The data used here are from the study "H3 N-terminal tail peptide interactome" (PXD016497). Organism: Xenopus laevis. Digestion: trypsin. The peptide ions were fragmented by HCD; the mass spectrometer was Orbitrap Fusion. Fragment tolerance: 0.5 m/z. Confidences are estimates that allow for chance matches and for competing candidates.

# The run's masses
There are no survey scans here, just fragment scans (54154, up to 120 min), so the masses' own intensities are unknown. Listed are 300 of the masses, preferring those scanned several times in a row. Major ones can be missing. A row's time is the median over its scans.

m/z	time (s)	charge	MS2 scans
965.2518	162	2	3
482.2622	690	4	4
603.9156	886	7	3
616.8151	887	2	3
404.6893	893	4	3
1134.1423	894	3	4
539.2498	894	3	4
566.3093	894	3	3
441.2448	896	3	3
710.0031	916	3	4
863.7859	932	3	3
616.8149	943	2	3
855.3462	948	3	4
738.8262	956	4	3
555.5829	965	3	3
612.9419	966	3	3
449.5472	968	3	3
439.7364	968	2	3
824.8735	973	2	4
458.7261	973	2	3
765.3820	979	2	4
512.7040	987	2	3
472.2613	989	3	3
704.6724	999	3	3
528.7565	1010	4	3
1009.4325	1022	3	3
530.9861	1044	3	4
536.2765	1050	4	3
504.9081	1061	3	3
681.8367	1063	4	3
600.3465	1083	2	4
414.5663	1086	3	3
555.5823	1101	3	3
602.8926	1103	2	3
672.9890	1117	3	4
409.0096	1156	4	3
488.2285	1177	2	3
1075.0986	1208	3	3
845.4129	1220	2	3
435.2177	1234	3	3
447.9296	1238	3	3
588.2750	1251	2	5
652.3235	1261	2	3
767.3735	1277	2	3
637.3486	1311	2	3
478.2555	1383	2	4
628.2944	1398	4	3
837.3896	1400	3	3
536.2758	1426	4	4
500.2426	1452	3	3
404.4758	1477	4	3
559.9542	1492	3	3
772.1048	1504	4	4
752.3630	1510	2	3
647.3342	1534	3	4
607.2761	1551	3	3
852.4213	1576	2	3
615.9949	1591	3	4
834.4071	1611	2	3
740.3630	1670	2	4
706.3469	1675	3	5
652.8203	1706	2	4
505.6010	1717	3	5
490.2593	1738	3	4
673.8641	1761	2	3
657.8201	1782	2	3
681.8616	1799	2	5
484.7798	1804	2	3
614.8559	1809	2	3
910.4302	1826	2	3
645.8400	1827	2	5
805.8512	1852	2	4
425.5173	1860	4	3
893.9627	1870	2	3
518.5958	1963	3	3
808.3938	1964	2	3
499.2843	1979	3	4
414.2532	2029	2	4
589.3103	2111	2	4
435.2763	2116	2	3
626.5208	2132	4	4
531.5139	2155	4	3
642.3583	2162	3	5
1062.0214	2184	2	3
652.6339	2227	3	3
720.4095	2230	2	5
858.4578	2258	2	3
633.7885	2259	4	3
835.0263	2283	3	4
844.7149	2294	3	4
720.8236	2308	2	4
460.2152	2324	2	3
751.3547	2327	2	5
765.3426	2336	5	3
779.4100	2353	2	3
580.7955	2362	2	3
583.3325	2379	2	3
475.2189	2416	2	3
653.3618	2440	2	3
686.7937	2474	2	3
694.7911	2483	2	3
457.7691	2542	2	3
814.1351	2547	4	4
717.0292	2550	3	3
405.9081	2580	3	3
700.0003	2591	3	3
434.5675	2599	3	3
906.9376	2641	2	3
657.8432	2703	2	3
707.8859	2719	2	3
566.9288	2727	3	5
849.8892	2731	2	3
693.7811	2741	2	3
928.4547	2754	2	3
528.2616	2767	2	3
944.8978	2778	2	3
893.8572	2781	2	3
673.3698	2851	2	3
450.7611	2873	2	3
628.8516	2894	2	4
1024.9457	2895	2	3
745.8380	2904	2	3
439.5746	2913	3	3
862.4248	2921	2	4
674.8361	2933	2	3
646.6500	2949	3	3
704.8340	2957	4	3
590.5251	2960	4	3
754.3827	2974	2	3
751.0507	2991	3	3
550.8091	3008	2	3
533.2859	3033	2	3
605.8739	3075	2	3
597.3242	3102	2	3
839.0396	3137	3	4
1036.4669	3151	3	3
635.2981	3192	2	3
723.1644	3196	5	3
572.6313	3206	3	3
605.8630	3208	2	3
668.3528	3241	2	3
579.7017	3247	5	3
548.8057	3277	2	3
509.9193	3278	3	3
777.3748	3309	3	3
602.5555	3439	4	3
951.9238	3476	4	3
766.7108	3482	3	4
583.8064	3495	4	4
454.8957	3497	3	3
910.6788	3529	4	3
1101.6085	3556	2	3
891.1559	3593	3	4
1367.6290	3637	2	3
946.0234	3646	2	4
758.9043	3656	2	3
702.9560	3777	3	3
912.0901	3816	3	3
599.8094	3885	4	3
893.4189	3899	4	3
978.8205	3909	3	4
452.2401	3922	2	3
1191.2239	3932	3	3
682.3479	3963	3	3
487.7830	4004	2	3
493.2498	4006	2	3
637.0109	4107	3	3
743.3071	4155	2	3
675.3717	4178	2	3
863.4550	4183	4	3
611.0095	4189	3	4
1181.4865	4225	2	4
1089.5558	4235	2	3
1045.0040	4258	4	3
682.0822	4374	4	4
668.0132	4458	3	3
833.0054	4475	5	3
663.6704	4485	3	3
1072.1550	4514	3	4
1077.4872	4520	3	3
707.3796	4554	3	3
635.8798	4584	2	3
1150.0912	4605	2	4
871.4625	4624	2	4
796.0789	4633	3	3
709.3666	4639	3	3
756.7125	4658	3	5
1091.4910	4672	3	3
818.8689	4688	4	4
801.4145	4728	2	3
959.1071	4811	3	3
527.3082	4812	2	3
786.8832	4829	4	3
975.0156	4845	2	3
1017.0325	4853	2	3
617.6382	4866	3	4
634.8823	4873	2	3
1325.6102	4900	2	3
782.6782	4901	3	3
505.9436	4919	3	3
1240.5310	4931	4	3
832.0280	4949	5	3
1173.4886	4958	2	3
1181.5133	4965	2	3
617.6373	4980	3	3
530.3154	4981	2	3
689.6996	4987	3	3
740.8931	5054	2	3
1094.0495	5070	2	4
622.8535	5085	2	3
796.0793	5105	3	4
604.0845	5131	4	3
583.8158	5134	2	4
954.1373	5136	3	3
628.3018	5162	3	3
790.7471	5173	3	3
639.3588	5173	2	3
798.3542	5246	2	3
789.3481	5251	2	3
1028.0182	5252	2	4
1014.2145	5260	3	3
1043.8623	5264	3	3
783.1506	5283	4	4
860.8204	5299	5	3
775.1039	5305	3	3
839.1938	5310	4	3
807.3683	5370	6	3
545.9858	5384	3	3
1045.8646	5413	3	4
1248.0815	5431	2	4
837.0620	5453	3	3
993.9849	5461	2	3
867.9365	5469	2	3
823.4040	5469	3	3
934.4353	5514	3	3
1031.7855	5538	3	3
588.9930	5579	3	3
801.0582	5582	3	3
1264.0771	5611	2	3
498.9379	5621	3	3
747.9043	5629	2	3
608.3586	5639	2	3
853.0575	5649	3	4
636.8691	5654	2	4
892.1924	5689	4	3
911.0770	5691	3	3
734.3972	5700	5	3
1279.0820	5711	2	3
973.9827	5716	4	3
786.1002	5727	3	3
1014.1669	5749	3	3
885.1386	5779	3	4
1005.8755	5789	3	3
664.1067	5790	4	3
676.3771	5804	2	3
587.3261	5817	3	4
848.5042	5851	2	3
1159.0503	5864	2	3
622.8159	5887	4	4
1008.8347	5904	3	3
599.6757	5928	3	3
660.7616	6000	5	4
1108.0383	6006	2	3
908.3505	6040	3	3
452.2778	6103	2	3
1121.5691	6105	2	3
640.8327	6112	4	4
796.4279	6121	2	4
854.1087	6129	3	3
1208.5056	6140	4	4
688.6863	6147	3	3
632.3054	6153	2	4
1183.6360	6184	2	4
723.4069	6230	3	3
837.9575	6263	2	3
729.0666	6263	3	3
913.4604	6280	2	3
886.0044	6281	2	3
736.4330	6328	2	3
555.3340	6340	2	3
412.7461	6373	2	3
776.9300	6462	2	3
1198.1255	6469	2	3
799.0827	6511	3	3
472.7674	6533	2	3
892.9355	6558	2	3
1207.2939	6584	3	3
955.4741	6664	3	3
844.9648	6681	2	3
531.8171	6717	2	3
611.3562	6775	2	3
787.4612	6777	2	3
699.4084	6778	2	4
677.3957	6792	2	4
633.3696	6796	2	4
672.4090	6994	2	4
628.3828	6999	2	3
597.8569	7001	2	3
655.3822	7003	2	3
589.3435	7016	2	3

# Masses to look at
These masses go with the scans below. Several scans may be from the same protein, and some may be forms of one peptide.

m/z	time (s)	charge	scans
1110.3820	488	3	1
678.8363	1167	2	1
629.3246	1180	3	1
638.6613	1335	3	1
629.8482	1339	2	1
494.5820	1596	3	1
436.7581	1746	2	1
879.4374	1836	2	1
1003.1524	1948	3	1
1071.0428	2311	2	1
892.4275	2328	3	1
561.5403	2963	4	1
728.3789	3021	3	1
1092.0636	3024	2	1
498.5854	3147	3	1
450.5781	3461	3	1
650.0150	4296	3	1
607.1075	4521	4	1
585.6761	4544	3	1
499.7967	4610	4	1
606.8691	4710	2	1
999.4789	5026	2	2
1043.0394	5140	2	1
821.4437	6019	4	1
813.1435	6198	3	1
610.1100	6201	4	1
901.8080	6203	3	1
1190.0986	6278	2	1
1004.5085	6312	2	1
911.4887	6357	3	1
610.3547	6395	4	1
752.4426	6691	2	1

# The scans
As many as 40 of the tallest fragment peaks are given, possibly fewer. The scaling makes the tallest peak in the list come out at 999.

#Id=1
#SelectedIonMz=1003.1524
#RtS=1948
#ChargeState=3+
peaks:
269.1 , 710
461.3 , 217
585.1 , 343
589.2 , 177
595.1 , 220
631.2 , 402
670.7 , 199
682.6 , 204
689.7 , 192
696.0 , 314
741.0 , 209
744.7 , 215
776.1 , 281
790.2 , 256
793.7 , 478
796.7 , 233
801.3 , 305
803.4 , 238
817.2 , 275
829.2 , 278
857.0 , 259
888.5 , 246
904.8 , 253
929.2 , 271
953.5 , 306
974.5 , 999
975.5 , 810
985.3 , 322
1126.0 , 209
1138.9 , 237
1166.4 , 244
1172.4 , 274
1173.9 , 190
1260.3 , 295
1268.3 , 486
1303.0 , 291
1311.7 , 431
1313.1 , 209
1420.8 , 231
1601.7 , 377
First choice: NATVSGTTSSSDAVQPSASSPSLQSAAEKNK
Confidence in the match: 0.60
Marked peaks: 269.1 b3-H2O; 589.2 y5; 631.2 b7; 801.3 y16^2 or b9-H2O; 1138.9 y23^2; 1172.4 y11; 1268.3 y26^2; 1303.0 y27-NH3^2 or y27-H2O^2; 1311.7 y27^2; 1601.7 y16

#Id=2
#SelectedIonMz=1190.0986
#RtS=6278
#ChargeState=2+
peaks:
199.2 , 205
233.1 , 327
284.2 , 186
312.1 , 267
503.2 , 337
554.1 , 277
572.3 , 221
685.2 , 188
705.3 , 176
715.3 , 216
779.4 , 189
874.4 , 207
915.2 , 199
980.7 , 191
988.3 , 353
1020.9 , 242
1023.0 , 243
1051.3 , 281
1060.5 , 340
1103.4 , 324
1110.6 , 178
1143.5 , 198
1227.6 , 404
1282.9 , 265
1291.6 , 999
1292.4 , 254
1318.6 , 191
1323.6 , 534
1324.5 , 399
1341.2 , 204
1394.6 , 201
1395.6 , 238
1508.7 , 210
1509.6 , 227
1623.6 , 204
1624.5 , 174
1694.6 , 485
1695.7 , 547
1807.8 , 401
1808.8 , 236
First choice: M[+15.9949]LPTIIADNAGYDSADLVSQLR
Confidence in the match: 0.99
Marked peaks: 233.1 a2; 503.2 y4; 554.1 b5-H2O; 572.3 b5; 685.2 b6; 715.3 y6; 988.3 y9; 1060.5 y20^2; 1103.4 y10; 1323.6 y12; 1324.5 y12 isotope; 1394.6 y13; 1508.7 y14; 1509.6 y14 isotope; 1623.6 y15; 1624.5 y15 isotope; 1694.6 y16; 1695.7 y16 isotope; 1807.8 y17; 1808.8 y17 isotope

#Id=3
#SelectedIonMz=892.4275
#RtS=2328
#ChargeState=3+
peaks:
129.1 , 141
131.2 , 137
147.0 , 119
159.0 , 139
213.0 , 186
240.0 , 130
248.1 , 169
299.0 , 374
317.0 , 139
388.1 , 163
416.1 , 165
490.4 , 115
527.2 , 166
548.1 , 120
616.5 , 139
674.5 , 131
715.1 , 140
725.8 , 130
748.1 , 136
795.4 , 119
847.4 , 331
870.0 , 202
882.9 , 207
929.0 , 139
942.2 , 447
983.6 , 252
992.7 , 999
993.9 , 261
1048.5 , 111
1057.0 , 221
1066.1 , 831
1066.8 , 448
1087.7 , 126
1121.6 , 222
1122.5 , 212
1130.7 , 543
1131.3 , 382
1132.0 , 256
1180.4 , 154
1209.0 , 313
First choice: SATGVEFTTSGTSNTDSGKVNGSLETK
Confidence in the match: 0.99
Marked peaks: 129.1 y1-H2O; 147.0 y1; 159.0 b2; 248.1 y2; 299.0 b4-H2O; 317.0 b4; 416.1 b5; 490.4 y4; 527.2 b6-H2O; 725.8 y14^2; 847.4 y8; 942.2 y19^2; 983.6 y20-H2O^2; 992.7 y20^2; 1057.0 y21-H2O^2; 1066.1 y21^2; 1121.6 b12-H2O or y22-H2O^2; 1130.7 y22^2; 1180.4 y23^2; 1209.0 y24^2

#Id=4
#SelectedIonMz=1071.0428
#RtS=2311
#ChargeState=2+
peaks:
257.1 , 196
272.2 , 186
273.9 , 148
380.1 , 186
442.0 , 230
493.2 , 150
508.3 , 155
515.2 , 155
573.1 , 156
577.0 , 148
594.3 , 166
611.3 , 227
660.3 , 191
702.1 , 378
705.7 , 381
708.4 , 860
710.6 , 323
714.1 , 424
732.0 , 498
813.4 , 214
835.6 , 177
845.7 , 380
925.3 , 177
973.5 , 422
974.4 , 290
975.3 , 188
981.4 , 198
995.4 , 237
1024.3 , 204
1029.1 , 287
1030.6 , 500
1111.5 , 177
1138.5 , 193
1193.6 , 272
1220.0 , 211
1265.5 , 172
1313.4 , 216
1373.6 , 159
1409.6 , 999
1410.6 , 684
First choice: APNYGTQPGPQGPPAPPPAAQK
Confidence in the match: 0.90
Marked peaks: 257.1 y2-H2O; 594.3 y6-NH3; 611.3 y6; 705.7 y15^2; 708.4 y7; 714.1 b7-H2O; 973.5 y10; 974.4 y10 isotope; 1030.6 y11; 1111.5 b11; 1265.5 b13; 1409.6 y15; 1410.6 y15 isotope

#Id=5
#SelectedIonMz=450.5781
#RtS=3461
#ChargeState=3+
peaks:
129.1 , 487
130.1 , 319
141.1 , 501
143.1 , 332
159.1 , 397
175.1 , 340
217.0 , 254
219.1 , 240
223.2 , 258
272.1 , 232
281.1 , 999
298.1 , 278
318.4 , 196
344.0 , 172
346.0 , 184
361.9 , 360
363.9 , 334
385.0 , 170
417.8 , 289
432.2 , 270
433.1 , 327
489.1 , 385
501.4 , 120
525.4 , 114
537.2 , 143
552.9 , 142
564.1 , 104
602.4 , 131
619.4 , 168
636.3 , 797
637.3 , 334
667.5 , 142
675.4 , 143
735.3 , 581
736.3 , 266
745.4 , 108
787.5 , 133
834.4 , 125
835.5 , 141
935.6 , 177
First choice: LWDTVVFGKER
Confidence in the match: 0.99
Marked peaks: 159.1 imm. W; 175.1 y1; 272.1 a2; 417.8 y7^2; 432.2 y3; 489.1 y4; 636.3 y5; 637.3 y5 isotope; 735.3 y6; 736.3 y6 isotope; 834.4 y7; 935.6 y8

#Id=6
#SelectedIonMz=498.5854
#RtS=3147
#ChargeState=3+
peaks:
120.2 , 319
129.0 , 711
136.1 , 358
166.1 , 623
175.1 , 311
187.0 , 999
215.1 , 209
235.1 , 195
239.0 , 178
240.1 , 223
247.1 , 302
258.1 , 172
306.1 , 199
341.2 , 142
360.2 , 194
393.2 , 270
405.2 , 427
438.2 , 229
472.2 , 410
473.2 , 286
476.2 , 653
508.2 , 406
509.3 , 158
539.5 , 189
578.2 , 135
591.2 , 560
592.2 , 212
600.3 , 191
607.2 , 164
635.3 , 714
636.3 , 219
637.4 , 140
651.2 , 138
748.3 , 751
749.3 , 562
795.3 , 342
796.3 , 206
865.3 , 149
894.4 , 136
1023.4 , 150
First choice: DVQKEVGFDAVMR
Confidence in the match: 0.99
Marked peaks: 120.2 imm. F; 175.1 y1; 187.0 a2; 215.1 b2; 239.0 y4^2; 306.1 y2; 341.2 b6-H2O^2; 405.2 y3; 476.2 y4; 591.2 y5; 592.2 y5 isotope; 600.3 b5; 651.2 b12-H2O^2; 795.3 y7; 796.3 y7 isotope; 894.4 y8; 1023.4 y9

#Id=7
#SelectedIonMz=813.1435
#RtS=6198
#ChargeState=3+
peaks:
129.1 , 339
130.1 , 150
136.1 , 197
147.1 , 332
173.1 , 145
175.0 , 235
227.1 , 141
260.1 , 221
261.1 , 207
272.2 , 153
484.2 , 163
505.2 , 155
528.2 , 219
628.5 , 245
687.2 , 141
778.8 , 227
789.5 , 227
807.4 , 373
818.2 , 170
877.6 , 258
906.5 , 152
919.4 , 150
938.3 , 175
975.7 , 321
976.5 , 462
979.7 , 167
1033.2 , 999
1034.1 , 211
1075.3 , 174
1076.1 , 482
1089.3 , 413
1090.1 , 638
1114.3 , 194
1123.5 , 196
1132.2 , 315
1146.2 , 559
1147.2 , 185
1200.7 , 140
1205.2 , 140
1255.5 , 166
First choice: RQVLLSASEAAEVILRVDNIIK
Confidence in the match: 0.90
Marked peaks: 129.1 a1 or y1-H2O; 147.1 y1; 260.1 y2; 628.5 b12^2; 807.4 parent-H2O^3; 976.5 b18^2; 1033.2 b19^2; 1090.1 b20^2; 1132.2 y21-H2O^2; 1146.2 b21^2; 1255.5 b12

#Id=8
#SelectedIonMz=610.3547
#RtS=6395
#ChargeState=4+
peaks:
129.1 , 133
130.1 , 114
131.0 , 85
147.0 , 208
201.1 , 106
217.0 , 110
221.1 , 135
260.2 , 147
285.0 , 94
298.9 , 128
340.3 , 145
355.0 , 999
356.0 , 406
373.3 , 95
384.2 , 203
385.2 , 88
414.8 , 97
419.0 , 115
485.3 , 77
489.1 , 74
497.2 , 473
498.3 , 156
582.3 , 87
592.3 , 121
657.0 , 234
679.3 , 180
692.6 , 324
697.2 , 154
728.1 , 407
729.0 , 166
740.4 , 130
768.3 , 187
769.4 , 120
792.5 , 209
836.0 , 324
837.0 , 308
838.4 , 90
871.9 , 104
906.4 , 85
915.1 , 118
First choice: RQVLLSASEAAEVILRVDDIIK
Confidence in the match: 0.99
Marked peaks: 147.0 y1; 260.2 y2; 285.0 b2; 373.3 y3; 384.2 b3; 485.3 y13^3; 497.2 b4; 498.3 b4 isotope; 582.3 a5; 592.3 b5-H2O or y10^2; 657.0 y11^2; 679.3 b6-H2O; 692.6 y12^2; 697.2 b6; 728.1 y13^2; 740.4 a7; 768.3 b7; 769.4 b7 isotope; 792.5 y14^2; 836.0 y15^2; 838.4 b8-NH3; 871.9 y16^2; 915.1 y17^2

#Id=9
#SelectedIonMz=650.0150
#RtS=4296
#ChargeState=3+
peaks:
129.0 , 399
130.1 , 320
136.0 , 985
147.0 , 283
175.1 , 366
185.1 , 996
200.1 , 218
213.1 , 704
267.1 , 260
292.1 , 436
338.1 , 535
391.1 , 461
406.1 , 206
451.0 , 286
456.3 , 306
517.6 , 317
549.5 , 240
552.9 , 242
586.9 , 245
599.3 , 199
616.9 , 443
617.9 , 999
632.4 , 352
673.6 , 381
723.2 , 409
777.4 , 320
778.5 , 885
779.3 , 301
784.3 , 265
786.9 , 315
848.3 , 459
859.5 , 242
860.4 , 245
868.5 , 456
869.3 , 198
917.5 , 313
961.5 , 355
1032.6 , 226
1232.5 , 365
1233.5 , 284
First choice: LVYQVIEDAGNKGIWSR
Confidence in the match: 0.99
Marked peaks: 136.0 imm. Y; 175.1 y1; 185.1 a2; 213.1 b2; 451.0 y8-NH3^2; 616.9 y11^2; 673.6 y12^2; 723.2 y13^2; 786.9 y14^2; 859.5 y15-H2O^2; 860.4 y7; 868.5 y15^2; 917.5 y8; 1232.5 y11; 1233.5 y11 isotope

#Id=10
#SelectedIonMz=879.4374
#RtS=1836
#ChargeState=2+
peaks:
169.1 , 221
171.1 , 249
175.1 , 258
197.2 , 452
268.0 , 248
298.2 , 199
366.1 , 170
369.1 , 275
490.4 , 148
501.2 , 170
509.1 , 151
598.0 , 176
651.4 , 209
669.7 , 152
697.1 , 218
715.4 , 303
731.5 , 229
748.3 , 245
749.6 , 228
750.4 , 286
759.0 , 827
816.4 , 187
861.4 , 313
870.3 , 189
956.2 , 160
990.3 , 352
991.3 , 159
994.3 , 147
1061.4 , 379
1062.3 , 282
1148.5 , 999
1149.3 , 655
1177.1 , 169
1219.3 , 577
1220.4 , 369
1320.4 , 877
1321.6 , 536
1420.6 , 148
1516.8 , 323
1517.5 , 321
First choice: VAAPVTASANQEESVER
Confidence in the match: 0.99
Marked peaks: 171.1 b2; 175.1 y1; 490.4 y4; 748.3 y6; 750.4 b9-H2O; 759.0 y14^2; 870.3 parent-H2O^2; 990.3 y8; 991.3 y8 isotope; 1061.4 y9; 1062.3 y9 isotope; 1148.5 y10; 1149.3 y10 isotope; 1219.3 y11; 1220.4 y11 isotope; 1320.4 y12; 1321.6 y12 isotope; 1516.8 y14

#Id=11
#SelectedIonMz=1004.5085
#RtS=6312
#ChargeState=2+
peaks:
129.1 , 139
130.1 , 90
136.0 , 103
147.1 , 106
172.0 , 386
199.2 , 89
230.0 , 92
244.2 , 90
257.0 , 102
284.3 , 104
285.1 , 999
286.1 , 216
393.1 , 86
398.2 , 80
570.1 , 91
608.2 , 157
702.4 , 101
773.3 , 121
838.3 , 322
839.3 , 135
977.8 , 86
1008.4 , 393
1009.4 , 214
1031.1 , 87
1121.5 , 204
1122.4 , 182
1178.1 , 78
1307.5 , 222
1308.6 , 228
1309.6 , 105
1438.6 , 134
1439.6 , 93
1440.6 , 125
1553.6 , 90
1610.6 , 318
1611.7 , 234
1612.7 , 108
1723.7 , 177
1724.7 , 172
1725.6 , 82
First choice: NGIIGDMGELGITESFQVK
Confidence in the match: 0.99
Marked peaks: 129.1 y1-H2O; 147.1 y1; 172.0 b2; 257.0 a3; 285.1 b3; 398.2 b4; 570.1 b6; 608.2 y5; 838.3 y7; 839.3 y7 isotope; 1008.4 y9; 1009.4 y9 isotope; 1121.5 y10; 1122.4 y10 isotope; 1307.5 y12; 1308.6 y12 isotope; 1438.6 y13; 1439.6 y13 isotope; 1553.6 y14; 1610.6 y15; 1611.7 y15 isotope; 1723.7 y16; 1724.7 y16 isotope

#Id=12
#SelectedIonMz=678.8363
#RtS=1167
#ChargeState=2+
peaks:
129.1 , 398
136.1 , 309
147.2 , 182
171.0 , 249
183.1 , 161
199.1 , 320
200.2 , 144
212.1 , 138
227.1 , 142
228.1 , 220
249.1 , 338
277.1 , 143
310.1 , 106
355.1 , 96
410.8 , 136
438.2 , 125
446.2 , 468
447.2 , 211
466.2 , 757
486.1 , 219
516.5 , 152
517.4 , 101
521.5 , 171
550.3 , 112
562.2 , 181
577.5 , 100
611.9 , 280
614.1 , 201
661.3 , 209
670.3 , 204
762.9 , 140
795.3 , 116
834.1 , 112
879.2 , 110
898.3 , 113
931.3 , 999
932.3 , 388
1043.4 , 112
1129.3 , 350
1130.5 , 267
First choice: LNPTPGSEDPTTK
Confidence in the match: 0.90
Marked peaks: 129.1 y1-H2O; 147.2 y1; 228.1 b2; 446.2 y4; 466.2 y9^2; 562.2 b6-H2O; 834.1 y8; 931.3 y9; 932.3 y9 isotope; 1129.3 y11; 1130.5 y11 isotope

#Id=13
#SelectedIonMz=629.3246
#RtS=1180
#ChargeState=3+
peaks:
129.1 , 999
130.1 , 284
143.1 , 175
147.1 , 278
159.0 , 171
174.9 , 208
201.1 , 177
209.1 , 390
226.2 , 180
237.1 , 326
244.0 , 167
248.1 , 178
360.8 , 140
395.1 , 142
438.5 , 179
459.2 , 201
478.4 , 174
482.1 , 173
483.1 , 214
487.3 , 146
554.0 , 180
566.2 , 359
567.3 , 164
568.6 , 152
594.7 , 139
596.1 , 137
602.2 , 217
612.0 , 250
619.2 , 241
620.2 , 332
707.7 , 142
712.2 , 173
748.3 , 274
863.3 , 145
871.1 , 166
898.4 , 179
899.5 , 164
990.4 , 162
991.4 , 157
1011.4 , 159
Against scan 10, the neutral mass is about 128.09 Da heavier. The peaks in common include that scan's y1, y6 and y8.
First choice: KVAAPVTASANQEESVER
Confidence in the match: 0.85
Marked peaks: 174.9 y1; 566.2 b6; 567.3 b6 isotope; 602.2 y5-NH3; 619.2 y5; 748.3 y6; 990.4 y8

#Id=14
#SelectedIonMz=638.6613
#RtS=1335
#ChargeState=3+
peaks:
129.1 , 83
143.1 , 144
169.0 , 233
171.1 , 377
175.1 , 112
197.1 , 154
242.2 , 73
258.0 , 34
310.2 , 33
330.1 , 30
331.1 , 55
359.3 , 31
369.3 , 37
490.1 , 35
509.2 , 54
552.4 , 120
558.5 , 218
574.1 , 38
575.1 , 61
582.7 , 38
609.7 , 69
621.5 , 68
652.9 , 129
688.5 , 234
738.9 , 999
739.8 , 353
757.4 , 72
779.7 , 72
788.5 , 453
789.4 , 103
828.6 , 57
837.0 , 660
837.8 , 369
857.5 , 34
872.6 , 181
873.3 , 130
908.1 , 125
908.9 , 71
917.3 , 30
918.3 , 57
Relative to scan 10, this peptide measures about 156.10 Da heavier. Shared peaks include that scan's b2 and y1. Moved by the same mass, divided by the ion's charge: that scan's y14^2 to 837.0 (y15^2 here).
First choice: VAAPVTASANQEESVERR
Confidence in the match: 0.99
Marked peaks: 143.1 a2; 171.1 b2; 175.1 y1; 242.2 b3; 331.1 y2; 552.4 y15-H2O^3; 558.5 y15^3; 574.1 y9^2; 652.9 y11^2; 688.5 y12^2; 738.9 y13^2; 757.4 y6-H2O; 788.5 y14^2; 837.0 y15^2; 872.6 y16^2; 908.1 y17^2

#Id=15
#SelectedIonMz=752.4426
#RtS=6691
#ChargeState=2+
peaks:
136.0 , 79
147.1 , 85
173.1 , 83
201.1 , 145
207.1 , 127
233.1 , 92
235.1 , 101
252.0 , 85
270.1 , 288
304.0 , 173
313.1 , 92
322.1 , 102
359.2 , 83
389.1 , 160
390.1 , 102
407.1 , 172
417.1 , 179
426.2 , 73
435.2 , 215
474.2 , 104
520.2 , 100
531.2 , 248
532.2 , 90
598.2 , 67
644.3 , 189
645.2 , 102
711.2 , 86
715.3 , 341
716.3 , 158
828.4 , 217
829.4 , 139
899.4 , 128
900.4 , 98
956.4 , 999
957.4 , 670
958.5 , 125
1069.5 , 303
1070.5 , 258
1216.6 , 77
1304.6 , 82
First choice: LSSFIGAIAIGDLVK
Confidence in the match: 0.99
Marked peaks: 147.1 y1; 173.1 a2; 201.1 b2; 270.1 b3-H2O; 359.2 y3; 407.1 a4; 417.1 b4-H2O; 435.2 b4; 474.2 y4; 520.2 a5; 531.2 y5; 532.2 y5 isotope; 644.3 y6; 645.2 y6 isotope; 715.3 y7; 716.3 y7 isotope; 828.4 y8; 829.4 y8 isotope; 899.4 y9; 956.4 y10; 957.4 y10 isotope; 1069.5 y11; 1070.5 y11 isotope; 1216.6 y12

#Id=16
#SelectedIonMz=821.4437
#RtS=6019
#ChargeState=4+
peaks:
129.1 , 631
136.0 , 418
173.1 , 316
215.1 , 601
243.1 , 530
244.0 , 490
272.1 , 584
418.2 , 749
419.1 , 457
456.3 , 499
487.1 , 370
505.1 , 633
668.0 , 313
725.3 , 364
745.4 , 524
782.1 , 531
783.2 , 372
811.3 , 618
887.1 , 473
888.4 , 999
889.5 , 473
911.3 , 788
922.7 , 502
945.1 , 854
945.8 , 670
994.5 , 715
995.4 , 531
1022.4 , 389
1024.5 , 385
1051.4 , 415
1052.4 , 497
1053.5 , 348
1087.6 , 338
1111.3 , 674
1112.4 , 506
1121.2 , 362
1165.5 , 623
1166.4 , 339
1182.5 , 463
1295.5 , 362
First choice: ARLDPEELQITKLPNGLVIASLENYSPSSK
Confidence in the match: 0.99
Marked peaks: 136.0 imm. Y; 418.2 y4; 456.3 y8^2 or b4; 505.1 y5; 782.1 y7; 811.3 b7; 888.4 y17^2 or b16^2; 911.3 y8; 945.1 y18^2 or b17^2; 994.5 b18^2; 1024.5 y9; 1051.4 b19^2; 1052.4 b9; 1053.5 b9 isotope; 1111.3 y10; 1112.4 y10 isotope; 1165.5 b10; 1166.4 b10 isotope; 1182.5 y11; 1295.5 y12

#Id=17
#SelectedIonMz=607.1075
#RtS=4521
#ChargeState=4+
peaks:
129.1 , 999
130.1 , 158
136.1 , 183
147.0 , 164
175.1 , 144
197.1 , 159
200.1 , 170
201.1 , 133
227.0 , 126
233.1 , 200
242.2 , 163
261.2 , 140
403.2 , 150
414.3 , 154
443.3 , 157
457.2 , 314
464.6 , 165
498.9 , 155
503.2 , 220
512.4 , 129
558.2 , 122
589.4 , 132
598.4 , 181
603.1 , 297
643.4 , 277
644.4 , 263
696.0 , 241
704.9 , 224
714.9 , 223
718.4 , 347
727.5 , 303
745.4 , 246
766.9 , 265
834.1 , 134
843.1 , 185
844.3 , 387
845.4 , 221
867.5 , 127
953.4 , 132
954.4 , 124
First choice: not identified

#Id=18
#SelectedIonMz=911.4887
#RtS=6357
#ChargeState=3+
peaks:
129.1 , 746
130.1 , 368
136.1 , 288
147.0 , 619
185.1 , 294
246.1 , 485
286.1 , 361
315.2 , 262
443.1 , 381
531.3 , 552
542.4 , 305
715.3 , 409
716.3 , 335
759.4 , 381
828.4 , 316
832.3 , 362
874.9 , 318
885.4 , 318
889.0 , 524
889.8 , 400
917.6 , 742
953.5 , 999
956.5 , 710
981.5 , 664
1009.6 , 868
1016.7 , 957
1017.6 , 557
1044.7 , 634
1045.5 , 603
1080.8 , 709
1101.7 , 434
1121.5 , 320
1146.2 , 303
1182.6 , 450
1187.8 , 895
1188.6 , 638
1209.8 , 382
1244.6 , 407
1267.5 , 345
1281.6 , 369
Against scan 15, this peptide measures about 1228.57 Da heavier. Shared peaks include scan 15's y1, y5, y8 and y10.
First choice: AGADEEKAETARLSSFIGAIAIGDLVK
Confidence in the match: 0.99
Marked peaks: 129.1 b2 or y1-H2O; 147.0 y1; 246.1 y2; 315.2 b4; 531.3 y5; 715.3 y7 or b14^2; 828.4 y8; 832.3 b16^2; 889.0 b17^2; 917.6 b18^2; 956.5 y10; 981.5 y19^2; 1009.6 b20^2; 1016.7 y20^2; 1080.8 y21^2; 1101.7 b22^2; 1187.8 b24^2; 1209.8 y23^2; 1244.6 b25^2; 1267.5 y24^2

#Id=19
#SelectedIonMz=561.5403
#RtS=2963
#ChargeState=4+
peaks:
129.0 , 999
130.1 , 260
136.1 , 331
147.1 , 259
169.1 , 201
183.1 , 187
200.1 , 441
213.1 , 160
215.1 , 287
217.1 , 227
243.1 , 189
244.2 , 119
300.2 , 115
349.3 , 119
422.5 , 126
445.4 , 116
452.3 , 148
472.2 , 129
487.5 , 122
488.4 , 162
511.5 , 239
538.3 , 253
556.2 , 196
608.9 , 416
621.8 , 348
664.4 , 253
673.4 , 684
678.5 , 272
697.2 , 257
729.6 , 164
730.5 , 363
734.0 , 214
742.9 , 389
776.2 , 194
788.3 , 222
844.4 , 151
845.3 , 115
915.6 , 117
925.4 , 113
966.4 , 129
First choice: AQITEEILEAELDHHNRPK
Confidence in the match: 0.99
Marked peaks: 129.0 y1-H2O; 147.1 y1; 183.1 b2-NH3; 200.1 b2; 452.3 y7^2; 608.9 y10^2; 664.4 y11-H2O^2; 673.4 y11^2; 788.3 y6 or b14-H2O^2; 915.6 y15^2; 966.4 y16^2

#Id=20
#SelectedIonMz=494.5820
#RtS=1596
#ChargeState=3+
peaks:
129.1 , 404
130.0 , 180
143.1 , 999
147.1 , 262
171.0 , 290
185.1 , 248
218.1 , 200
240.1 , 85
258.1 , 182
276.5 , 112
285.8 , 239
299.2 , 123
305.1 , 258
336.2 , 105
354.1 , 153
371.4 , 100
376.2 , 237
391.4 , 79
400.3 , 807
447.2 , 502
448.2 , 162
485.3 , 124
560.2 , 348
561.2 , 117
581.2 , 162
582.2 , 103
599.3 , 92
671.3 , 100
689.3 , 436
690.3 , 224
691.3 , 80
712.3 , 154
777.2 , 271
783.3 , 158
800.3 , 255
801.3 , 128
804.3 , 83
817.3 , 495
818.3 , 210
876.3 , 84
First choice: TPGKESVAMESFAK
Confidence in the match: 0.90
Marked peaks: 129.1 y1-H2O; 147.1 y1; 171.0 a2; 218.1 y2; 485.3 y9^2; 581.2 y5; 712.3 y6; 783.3 y7

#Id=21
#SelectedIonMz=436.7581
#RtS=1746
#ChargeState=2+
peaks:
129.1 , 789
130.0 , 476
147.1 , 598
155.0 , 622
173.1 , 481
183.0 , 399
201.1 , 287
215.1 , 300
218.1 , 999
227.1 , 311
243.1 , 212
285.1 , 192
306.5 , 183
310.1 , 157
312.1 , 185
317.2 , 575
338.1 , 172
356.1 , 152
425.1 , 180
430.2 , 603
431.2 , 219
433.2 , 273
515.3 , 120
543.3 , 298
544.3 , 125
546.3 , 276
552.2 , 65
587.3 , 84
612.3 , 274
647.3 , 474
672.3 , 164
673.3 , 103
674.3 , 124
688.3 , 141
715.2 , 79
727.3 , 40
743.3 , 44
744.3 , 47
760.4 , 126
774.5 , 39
First choice: EAEILVAK
Confidence in the match: 0.99
Marked peaks: 129.1 y1-H2O; 147.1 y1; 173.1 a2; 183.0 b2-H2O; 201.1 b2; 218.1 y2; 312.1 b3-H2O; 317.2 y3; 425.1 b4-H2O; 430.2 y4; 431.2 y4 isotope; 543.3 y5; 544.3 y5 isotope; 672.3 y6; 743.3 y7

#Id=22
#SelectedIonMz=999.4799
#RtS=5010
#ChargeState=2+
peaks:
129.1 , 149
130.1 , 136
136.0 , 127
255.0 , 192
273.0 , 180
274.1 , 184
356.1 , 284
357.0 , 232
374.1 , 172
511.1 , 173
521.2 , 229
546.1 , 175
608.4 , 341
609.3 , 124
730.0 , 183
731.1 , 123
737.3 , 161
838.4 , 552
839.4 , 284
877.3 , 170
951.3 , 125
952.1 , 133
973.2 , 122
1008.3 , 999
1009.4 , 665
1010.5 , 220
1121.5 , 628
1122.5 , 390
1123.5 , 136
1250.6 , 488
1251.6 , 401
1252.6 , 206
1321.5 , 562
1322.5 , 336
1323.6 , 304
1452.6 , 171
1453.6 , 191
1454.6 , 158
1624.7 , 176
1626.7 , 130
First choice: NGTTGDMAELGITESFQVK
Confidence in the match: 0.99
Marked peaks: 129.1 y1-H2O; 255.0 b3-H2O; 273.0 b3; 356.1 b4-H2O or y3-H2O; 374.1 y3 or b4; 521.2 y4; 546.1 b6; 608.4 y5; 609.3 y5 isotope; 737.3 y6; 838.4 y7; 839.4 y7 isotope; 877.3 b9; 951.3 y8; 973.2 b10-NH3; 1008.3 y9; 1009.4 y9 isotope; 1121.5 y10; 1122.5 y10 isotope; 1250.6 y11; 1251.6 y11 isotope; 1321.5 y12; 1322.5 y12 isotope; 1452.6 y13; 1453.6 y13 isotope; 1624.7 y15

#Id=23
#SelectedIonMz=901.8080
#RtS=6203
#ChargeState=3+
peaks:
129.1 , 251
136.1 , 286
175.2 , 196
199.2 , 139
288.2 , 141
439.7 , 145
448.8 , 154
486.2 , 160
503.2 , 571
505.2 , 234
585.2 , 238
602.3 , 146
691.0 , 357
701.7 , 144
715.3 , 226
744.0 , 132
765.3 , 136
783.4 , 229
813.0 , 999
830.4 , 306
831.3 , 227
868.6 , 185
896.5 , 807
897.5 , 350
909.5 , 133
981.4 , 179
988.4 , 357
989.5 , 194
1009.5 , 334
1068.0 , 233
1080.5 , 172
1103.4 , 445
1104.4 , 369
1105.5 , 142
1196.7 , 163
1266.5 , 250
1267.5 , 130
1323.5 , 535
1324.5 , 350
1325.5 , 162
Relative to scan 2, the neutral mass is about 324.22 Da heavier. The peaks in common include scan 2's y4, y6, y9, y10 and y12. Moved by the same mass: that scan's b5 to 896.5 (b8 here), b6 to 1009.5 (b9 here).
First choice: ALRMLPTIIADNAGYDSADLVSQLR
Confidence in the match: 0.99
Marked peaks: 136.1 imm. Y; 175.2 y1; 288.2 y2; 448.8 b8^2; 503.2 y4; 505.2 b9^2; 585.2 b5; 602.3 y5; 691.0 b13^2; 715.3 y6; 765.3 b7-H2O; 783.4 b7; 830.4 y7; 896.5 b8; 897.5 b8 isotope; 988.4 y9; 989.5 y9 isotope; 1009.5 b9; 1080.5 b10; 1103.4 y10; 1104.4 y10 isotope; 1266.5 y11; 1267.5 y11 isotope; 1323.5 y12; 1324.5 y12 isotope

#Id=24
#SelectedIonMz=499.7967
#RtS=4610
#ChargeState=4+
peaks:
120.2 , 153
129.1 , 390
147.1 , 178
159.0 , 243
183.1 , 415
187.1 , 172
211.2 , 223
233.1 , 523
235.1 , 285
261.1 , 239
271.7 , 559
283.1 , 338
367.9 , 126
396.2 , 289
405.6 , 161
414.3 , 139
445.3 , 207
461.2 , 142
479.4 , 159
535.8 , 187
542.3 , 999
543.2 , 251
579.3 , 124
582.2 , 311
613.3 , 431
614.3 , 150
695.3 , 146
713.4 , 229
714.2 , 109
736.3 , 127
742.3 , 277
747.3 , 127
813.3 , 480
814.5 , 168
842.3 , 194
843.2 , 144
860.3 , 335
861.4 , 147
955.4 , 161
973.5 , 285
First choice: LFIFHTTLPIAEAPGKLK
Confidence in the match: 0.99
Marked peaks: 120.2 imm. F; 129.1 y1-H2O; 147.1 y1; 233.1 a2; 261.1 b2; 271.7 y5^2; 445.3 y4; 535.8 b9^2; 542.3 y5; 543.2 y5 isotope; 613.3 y6; 614.3 y6 isotope; 742.3 y7; 813.3 y8; 842.3 b7-H2O; 860.3 b7; 861.4 b7 isotope; 955.4 b8-H2O; 973.5 b8

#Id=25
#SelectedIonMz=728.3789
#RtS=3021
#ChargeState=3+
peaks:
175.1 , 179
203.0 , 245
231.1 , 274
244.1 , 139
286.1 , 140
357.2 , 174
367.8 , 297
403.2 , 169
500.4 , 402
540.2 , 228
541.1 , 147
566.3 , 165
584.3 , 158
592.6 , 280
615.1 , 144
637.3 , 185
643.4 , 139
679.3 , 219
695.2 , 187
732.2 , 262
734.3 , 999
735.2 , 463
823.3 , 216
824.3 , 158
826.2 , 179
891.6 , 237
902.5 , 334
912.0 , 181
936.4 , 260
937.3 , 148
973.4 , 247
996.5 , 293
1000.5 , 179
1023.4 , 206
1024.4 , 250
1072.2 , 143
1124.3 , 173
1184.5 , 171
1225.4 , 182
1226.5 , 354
First choice: APNYGTQPGLQGPPAPPPPAQK
Confidence in the match: 0.90
Marked peaks: 367.8 y7^2; 403.2 y8^2; 500.4 y10^2 or b10^2; 540.2 y5; 592.6 b12^2 or y12^2; 637.3 y6; 732.2 b7; 734.3 y7; 735.2 y7 isotope; 902.5 y9; 1184.5 b12 or y12

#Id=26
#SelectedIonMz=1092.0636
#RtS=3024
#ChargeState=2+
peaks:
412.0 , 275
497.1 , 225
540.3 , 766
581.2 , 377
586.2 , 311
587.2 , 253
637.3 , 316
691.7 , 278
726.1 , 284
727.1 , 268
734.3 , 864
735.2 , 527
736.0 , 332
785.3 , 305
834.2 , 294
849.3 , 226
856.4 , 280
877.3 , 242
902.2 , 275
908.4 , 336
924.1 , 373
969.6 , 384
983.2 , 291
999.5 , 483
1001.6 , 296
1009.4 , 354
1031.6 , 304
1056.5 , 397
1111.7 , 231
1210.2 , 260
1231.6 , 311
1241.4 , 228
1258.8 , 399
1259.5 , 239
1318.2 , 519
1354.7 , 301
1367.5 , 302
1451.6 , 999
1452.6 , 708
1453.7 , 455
Same neutral mass as scan 25, in a different charge state and at about the same time. Recurring here: scan 25's y5, y6 and y7.
First choice: APNYGTQPGLQGPPAPPPPAQK
Confidence in the match: 0.90
Marked peaks: 540.3 y5; 586.2 b6-H2O; 637.3 y6; 726.1 y15^2; 734.3 y7; 735.2 y7 isotope; 999.5 y10; 1056.5 y11; 1354.7 y14; 1451.6 y15; 1452.6 y15 isotope

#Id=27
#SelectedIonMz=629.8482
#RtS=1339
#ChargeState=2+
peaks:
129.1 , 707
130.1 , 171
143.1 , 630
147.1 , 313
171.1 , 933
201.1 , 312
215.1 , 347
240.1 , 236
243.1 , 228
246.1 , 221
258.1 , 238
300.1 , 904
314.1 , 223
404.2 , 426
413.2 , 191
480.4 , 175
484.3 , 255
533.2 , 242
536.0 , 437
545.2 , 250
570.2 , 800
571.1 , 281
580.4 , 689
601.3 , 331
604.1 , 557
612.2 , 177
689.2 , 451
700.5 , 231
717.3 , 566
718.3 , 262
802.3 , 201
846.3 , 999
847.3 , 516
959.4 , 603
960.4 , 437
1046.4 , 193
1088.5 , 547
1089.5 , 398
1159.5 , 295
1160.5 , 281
First choice: VAEIELAEKEK
Confidence in the match: 0.99
Marked peaks: 129.1 y1-H2O; 143.1 a2; 147.1 y1; 171.1 b2; 258.1 y2-H2O; 300.1 b3; 404.2 y3; 413.2 b4; 480.4 y8^2; 533.2 y4; 545.2 y9^2; 580.4 y10^2; 604.1 y5; 717.3 y6; 718.3 y6 isotope; 846.3 y7; 847.3 y7 isotope; 959.4 y8; 960.4 y8 isotope; 1088.5 y9; 1089.5 y9 isotope; 1159.5 y10

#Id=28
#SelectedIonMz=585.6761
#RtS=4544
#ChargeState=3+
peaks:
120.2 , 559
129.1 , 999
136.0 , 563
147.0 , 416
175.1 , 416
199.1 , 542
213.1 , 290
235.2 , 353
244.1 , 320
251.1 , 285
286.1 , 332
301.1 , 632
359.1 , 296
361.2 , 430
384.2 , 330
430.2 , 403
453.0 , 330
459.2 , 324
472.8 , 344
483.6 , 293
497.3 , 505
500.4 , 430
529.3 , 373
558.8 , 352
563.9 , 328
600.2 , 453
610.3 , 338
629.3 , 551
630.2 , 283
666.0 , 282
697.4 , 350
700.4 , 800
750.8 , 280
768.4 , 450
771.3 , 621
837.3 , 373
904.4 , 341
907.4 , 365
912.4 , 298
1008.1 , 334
Relative to scan 8, this peptide measures about 683.38 Da lighter. Recurring here: that scan's b3, b4, b6 and b7.
First choice: RQVLLSASEAAEVILR
Confidence in the match: 0.99
Marked peaks: 129.1 a1; 175.1 y1; 251.1 y4^2; 384.2 b3; 483.6 b9-H2O^2; 497.3 b4; 500.4 y4; 563.9 b11^2; 610.3 b5; 629.3 y5; 630.2 y5 isotope; 697.4 b6; 700.4 y6; 768.4 b7

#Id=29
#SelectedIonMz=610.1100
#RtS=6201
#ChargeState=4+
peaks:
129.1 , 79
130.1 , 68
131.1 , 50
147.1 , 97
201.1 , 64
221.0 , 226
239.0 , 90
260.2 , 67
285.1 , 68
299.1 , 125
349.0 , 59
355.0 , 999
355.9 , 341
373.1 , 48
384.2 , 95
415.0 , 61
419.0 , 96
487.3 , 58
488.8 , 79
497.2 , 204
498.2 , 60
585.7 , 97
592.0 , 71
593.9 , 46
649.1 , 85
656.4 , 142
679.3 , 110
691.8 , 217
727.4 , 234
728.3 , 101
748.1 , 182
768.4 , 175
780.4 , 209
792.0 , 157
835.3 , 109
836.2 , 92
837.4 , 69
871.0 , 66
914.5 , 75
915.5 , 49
Relative to scan 28, this peptide measures about 682.40 Da heavier. The peaks in common include that scan's b3, b4 and b7. Shifted by that mass, divided by the ion's charge: that scan's y4^2 to 592.0 (y10^2 here).
First choice: RQVLLSASEAAEVILRVDNIIK
Confidence in the match: 0.99
Marked peaks: 147.1 y1; 260.2 y2; 285.1 b2; 355.0 y3-H2O; 355.9 y3-H2O isotope; 373.1 y3; 384.2 b3; 487.3 y4; 497.2 b4; 498.2 b4 isotope; 592.0 y10^2; 656.4 y11^2; 679.3 b6-H2O; 691.8 y12^2; 727.4 y13^2; 768.4 b7; 792.0 y14^2; 835.3 y15^2; 871.0 y16^2; 914.5 y17^2

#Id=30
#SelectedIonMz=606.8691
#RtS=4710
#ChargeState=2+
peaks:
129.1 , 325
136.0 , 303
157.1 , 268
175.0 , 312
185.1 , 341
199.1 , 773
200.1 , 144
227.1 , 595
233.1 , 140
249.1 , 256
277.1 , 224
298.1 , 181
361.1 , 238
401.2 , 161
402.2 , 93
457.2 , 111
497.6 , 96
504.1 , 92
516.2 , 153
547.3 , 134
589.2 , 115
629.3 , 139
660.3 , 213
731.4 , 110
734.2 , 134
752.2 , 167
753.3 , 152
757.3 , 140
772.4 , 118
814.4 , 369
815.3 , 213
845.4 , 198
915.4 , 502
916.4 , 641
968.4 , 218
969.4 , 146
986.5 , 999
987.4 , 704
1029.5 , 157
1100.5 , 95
First choice: LLATGQLDLLR
Confidence in the match: 0.99
Marked peaks: 157.1 y1-H2O; 175.0 y1; 199.1 a2; 227.1 b2; 298.1 b3; 401.2 y3; 516.2 y4; 629.3 y5; 757.3 y6; 814.4 y7; 815.3 y7 isotope; 915.4 y8; 986.5 y9; 987.4 y9 isotope

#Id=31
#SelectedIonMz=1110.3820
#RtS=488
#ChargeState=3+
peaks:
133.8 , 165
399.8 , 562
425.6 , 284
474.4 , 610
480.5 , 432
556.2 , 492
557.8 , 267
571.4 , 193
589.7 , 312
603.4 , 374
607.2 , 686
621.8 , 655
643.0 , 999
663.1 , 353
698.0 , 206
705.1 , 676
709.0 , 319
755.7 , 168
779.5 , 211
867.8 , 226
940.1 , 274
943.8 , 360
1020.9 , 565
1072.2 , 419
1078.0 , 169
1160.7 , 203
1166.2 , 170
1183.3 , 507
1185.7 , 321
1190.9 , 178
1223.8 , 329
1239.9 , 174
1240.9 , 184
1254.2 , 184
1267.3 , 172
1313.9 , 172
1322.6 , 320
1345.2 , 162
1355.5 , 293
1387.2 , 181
First choice: unknown

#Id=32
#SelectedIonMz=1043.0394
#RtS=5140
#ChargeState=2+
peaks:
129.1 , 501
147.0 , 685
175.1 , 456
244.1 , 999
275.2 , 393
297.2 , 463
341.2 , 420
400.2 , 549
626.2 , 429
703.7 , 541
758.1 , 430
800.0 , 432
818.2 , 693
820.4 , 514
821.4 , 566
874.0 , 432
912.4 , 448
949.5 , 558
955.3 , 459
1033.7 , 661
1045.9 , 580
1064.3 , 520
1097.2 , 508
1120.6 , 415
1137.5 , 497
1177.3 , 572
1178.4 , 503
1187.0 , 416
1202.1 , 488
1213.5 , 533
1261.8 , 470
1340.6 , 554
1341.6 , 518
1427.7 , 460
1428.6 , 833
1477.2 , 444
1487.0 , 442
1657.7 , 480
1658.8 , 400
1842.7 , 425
First choice: LGGSLTESYLDEGFLLDKK
Confidence in the match: 0.99
Marked peaks: 147.0 y1; 275.2 y2; 820.4 y7; 949.5 y8; 1033.7 parent-H2O^2; 1064.3 y9; 1340.6 y11; 1341.6 y11 isotope; 1427.7 y12; 1657.7 y14; 1658.8 y14 isotope

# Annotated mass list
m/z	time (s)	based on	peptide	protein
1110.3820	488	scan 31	unknown	-
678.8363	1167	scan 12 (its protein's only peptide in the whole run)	LNPTPGSEDPTTK	golga2.S (rests on one peptide)
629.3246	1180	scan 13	KVAAPVTASANQEESVER	chtf18
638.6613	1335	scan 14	VAAPVTASANQEESVERR	chtf18
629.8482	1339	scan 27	VAEIELAEKEK	cct2.S
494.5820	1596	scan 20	TPGKESVAMESFAK	cct2.S
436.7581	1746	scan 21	EAEILVAK	cct2.S
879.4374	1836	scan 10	VAAPVTASANQEESVER	chtf18
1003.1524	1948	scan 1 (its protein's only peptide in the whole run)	NATVSGTTSSSDAVQPSASSPSLQSAAEKNK (uncertain)	smap1.L, if the peptide is right (rests on one peptide)
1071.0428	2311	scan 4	APNYGTQPGPQGPPAPPPAAQK	a variant or close relative of sec24c.S
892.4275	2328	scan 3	SATGVEFTTSGTSNTDSGKVNGSLETK	vdac2
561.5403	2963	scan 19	AQITEEILEAELDHHNRPK	chtf18
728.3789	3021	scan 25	APNYGTQPGLQGPPAPPPPAQK	sec24c.S
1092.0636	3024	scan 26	APNYGTQPGLQGPPAPPPPAQK	sec24c.S
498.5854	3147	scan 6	DVQKEVGFDAVMR	sec24c.S
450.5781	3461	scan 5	LWDTVVFGKER	chtf18
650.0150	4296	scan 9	LVYQVIEDAGNKGIWSR	polr3f.L
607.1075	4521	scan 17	unknown	-
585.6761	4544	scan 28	RQVLLSASEAAEVILR	cct2.S
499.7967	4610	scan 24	LFIFHTTLPIAEAPGKLK	sec24c.S
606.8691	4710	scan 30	LLATGQLDLLR	polr3f.L
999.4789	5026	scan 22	NGTTGDMAELGITESFQVK	cct2.S
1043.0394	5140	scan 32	LGGSLTESYLDEGFLLDKK	a variant or close relative of cct2.S
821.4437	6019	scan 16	ARLDPEELQITKLPNGLVIASLENYSPSSK	uqcrc2.L
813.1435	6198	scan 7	RQVLLSASEAAEVILRVDNIIK	a variant or close relative of cct2.S
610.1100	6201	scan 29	RQVLLSASEAAEVILRVDNIIK	a variant or close relative of cct2.S
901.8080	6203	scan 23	ALRMLPTIIADNAGYDSADLVSQLR	cct2.S
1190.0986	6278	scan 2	M[+15.9949]LPTIIADNAGYDSADLVSQLR	cct2.S
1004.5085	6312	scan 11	NGIIGDMGELGITESFQVK	a variant or close relative of cct2.S
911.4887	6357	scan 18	AGADEEKAETARLSSFIGAIAIGDLVK	cct2.S
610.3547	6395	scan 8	RQVLLSASEAAEVILRVDDIIK	cct2.S
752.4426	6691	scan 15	LSSFIGAIAIGDLVK	cct2.S

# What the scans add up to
- Scans 2, 7, 8, 11, 15, 18, 20, 21, 22, 23, 27, 28, 29 and 32: 13 peptides of T-complex protein 1 subunit beta (cct2.S, Q8AVB7) or of its close relatives.
- Scans 4, 6, 24, 25 and 26: 4 peptides of MGC80413 protein (sec24c.S, Q641I5) or of its close relatives.
- Scans 5, 10, 13, 14 and 19: 5 peptides of Chromosome transmission fidelity protein 18 homolog (chtf18, Q6NU40). These scans cover residues 330-340, 370-388 and 950-968 of its 1000 residues.
- Scans 9 and 30: 2 peptides of DNA-directed RNA polymerase III subunit RPC6 (polr3f.L, A0A1L8G7I5). These scans cover residues 55-65 and 92-108 of its 314 residues.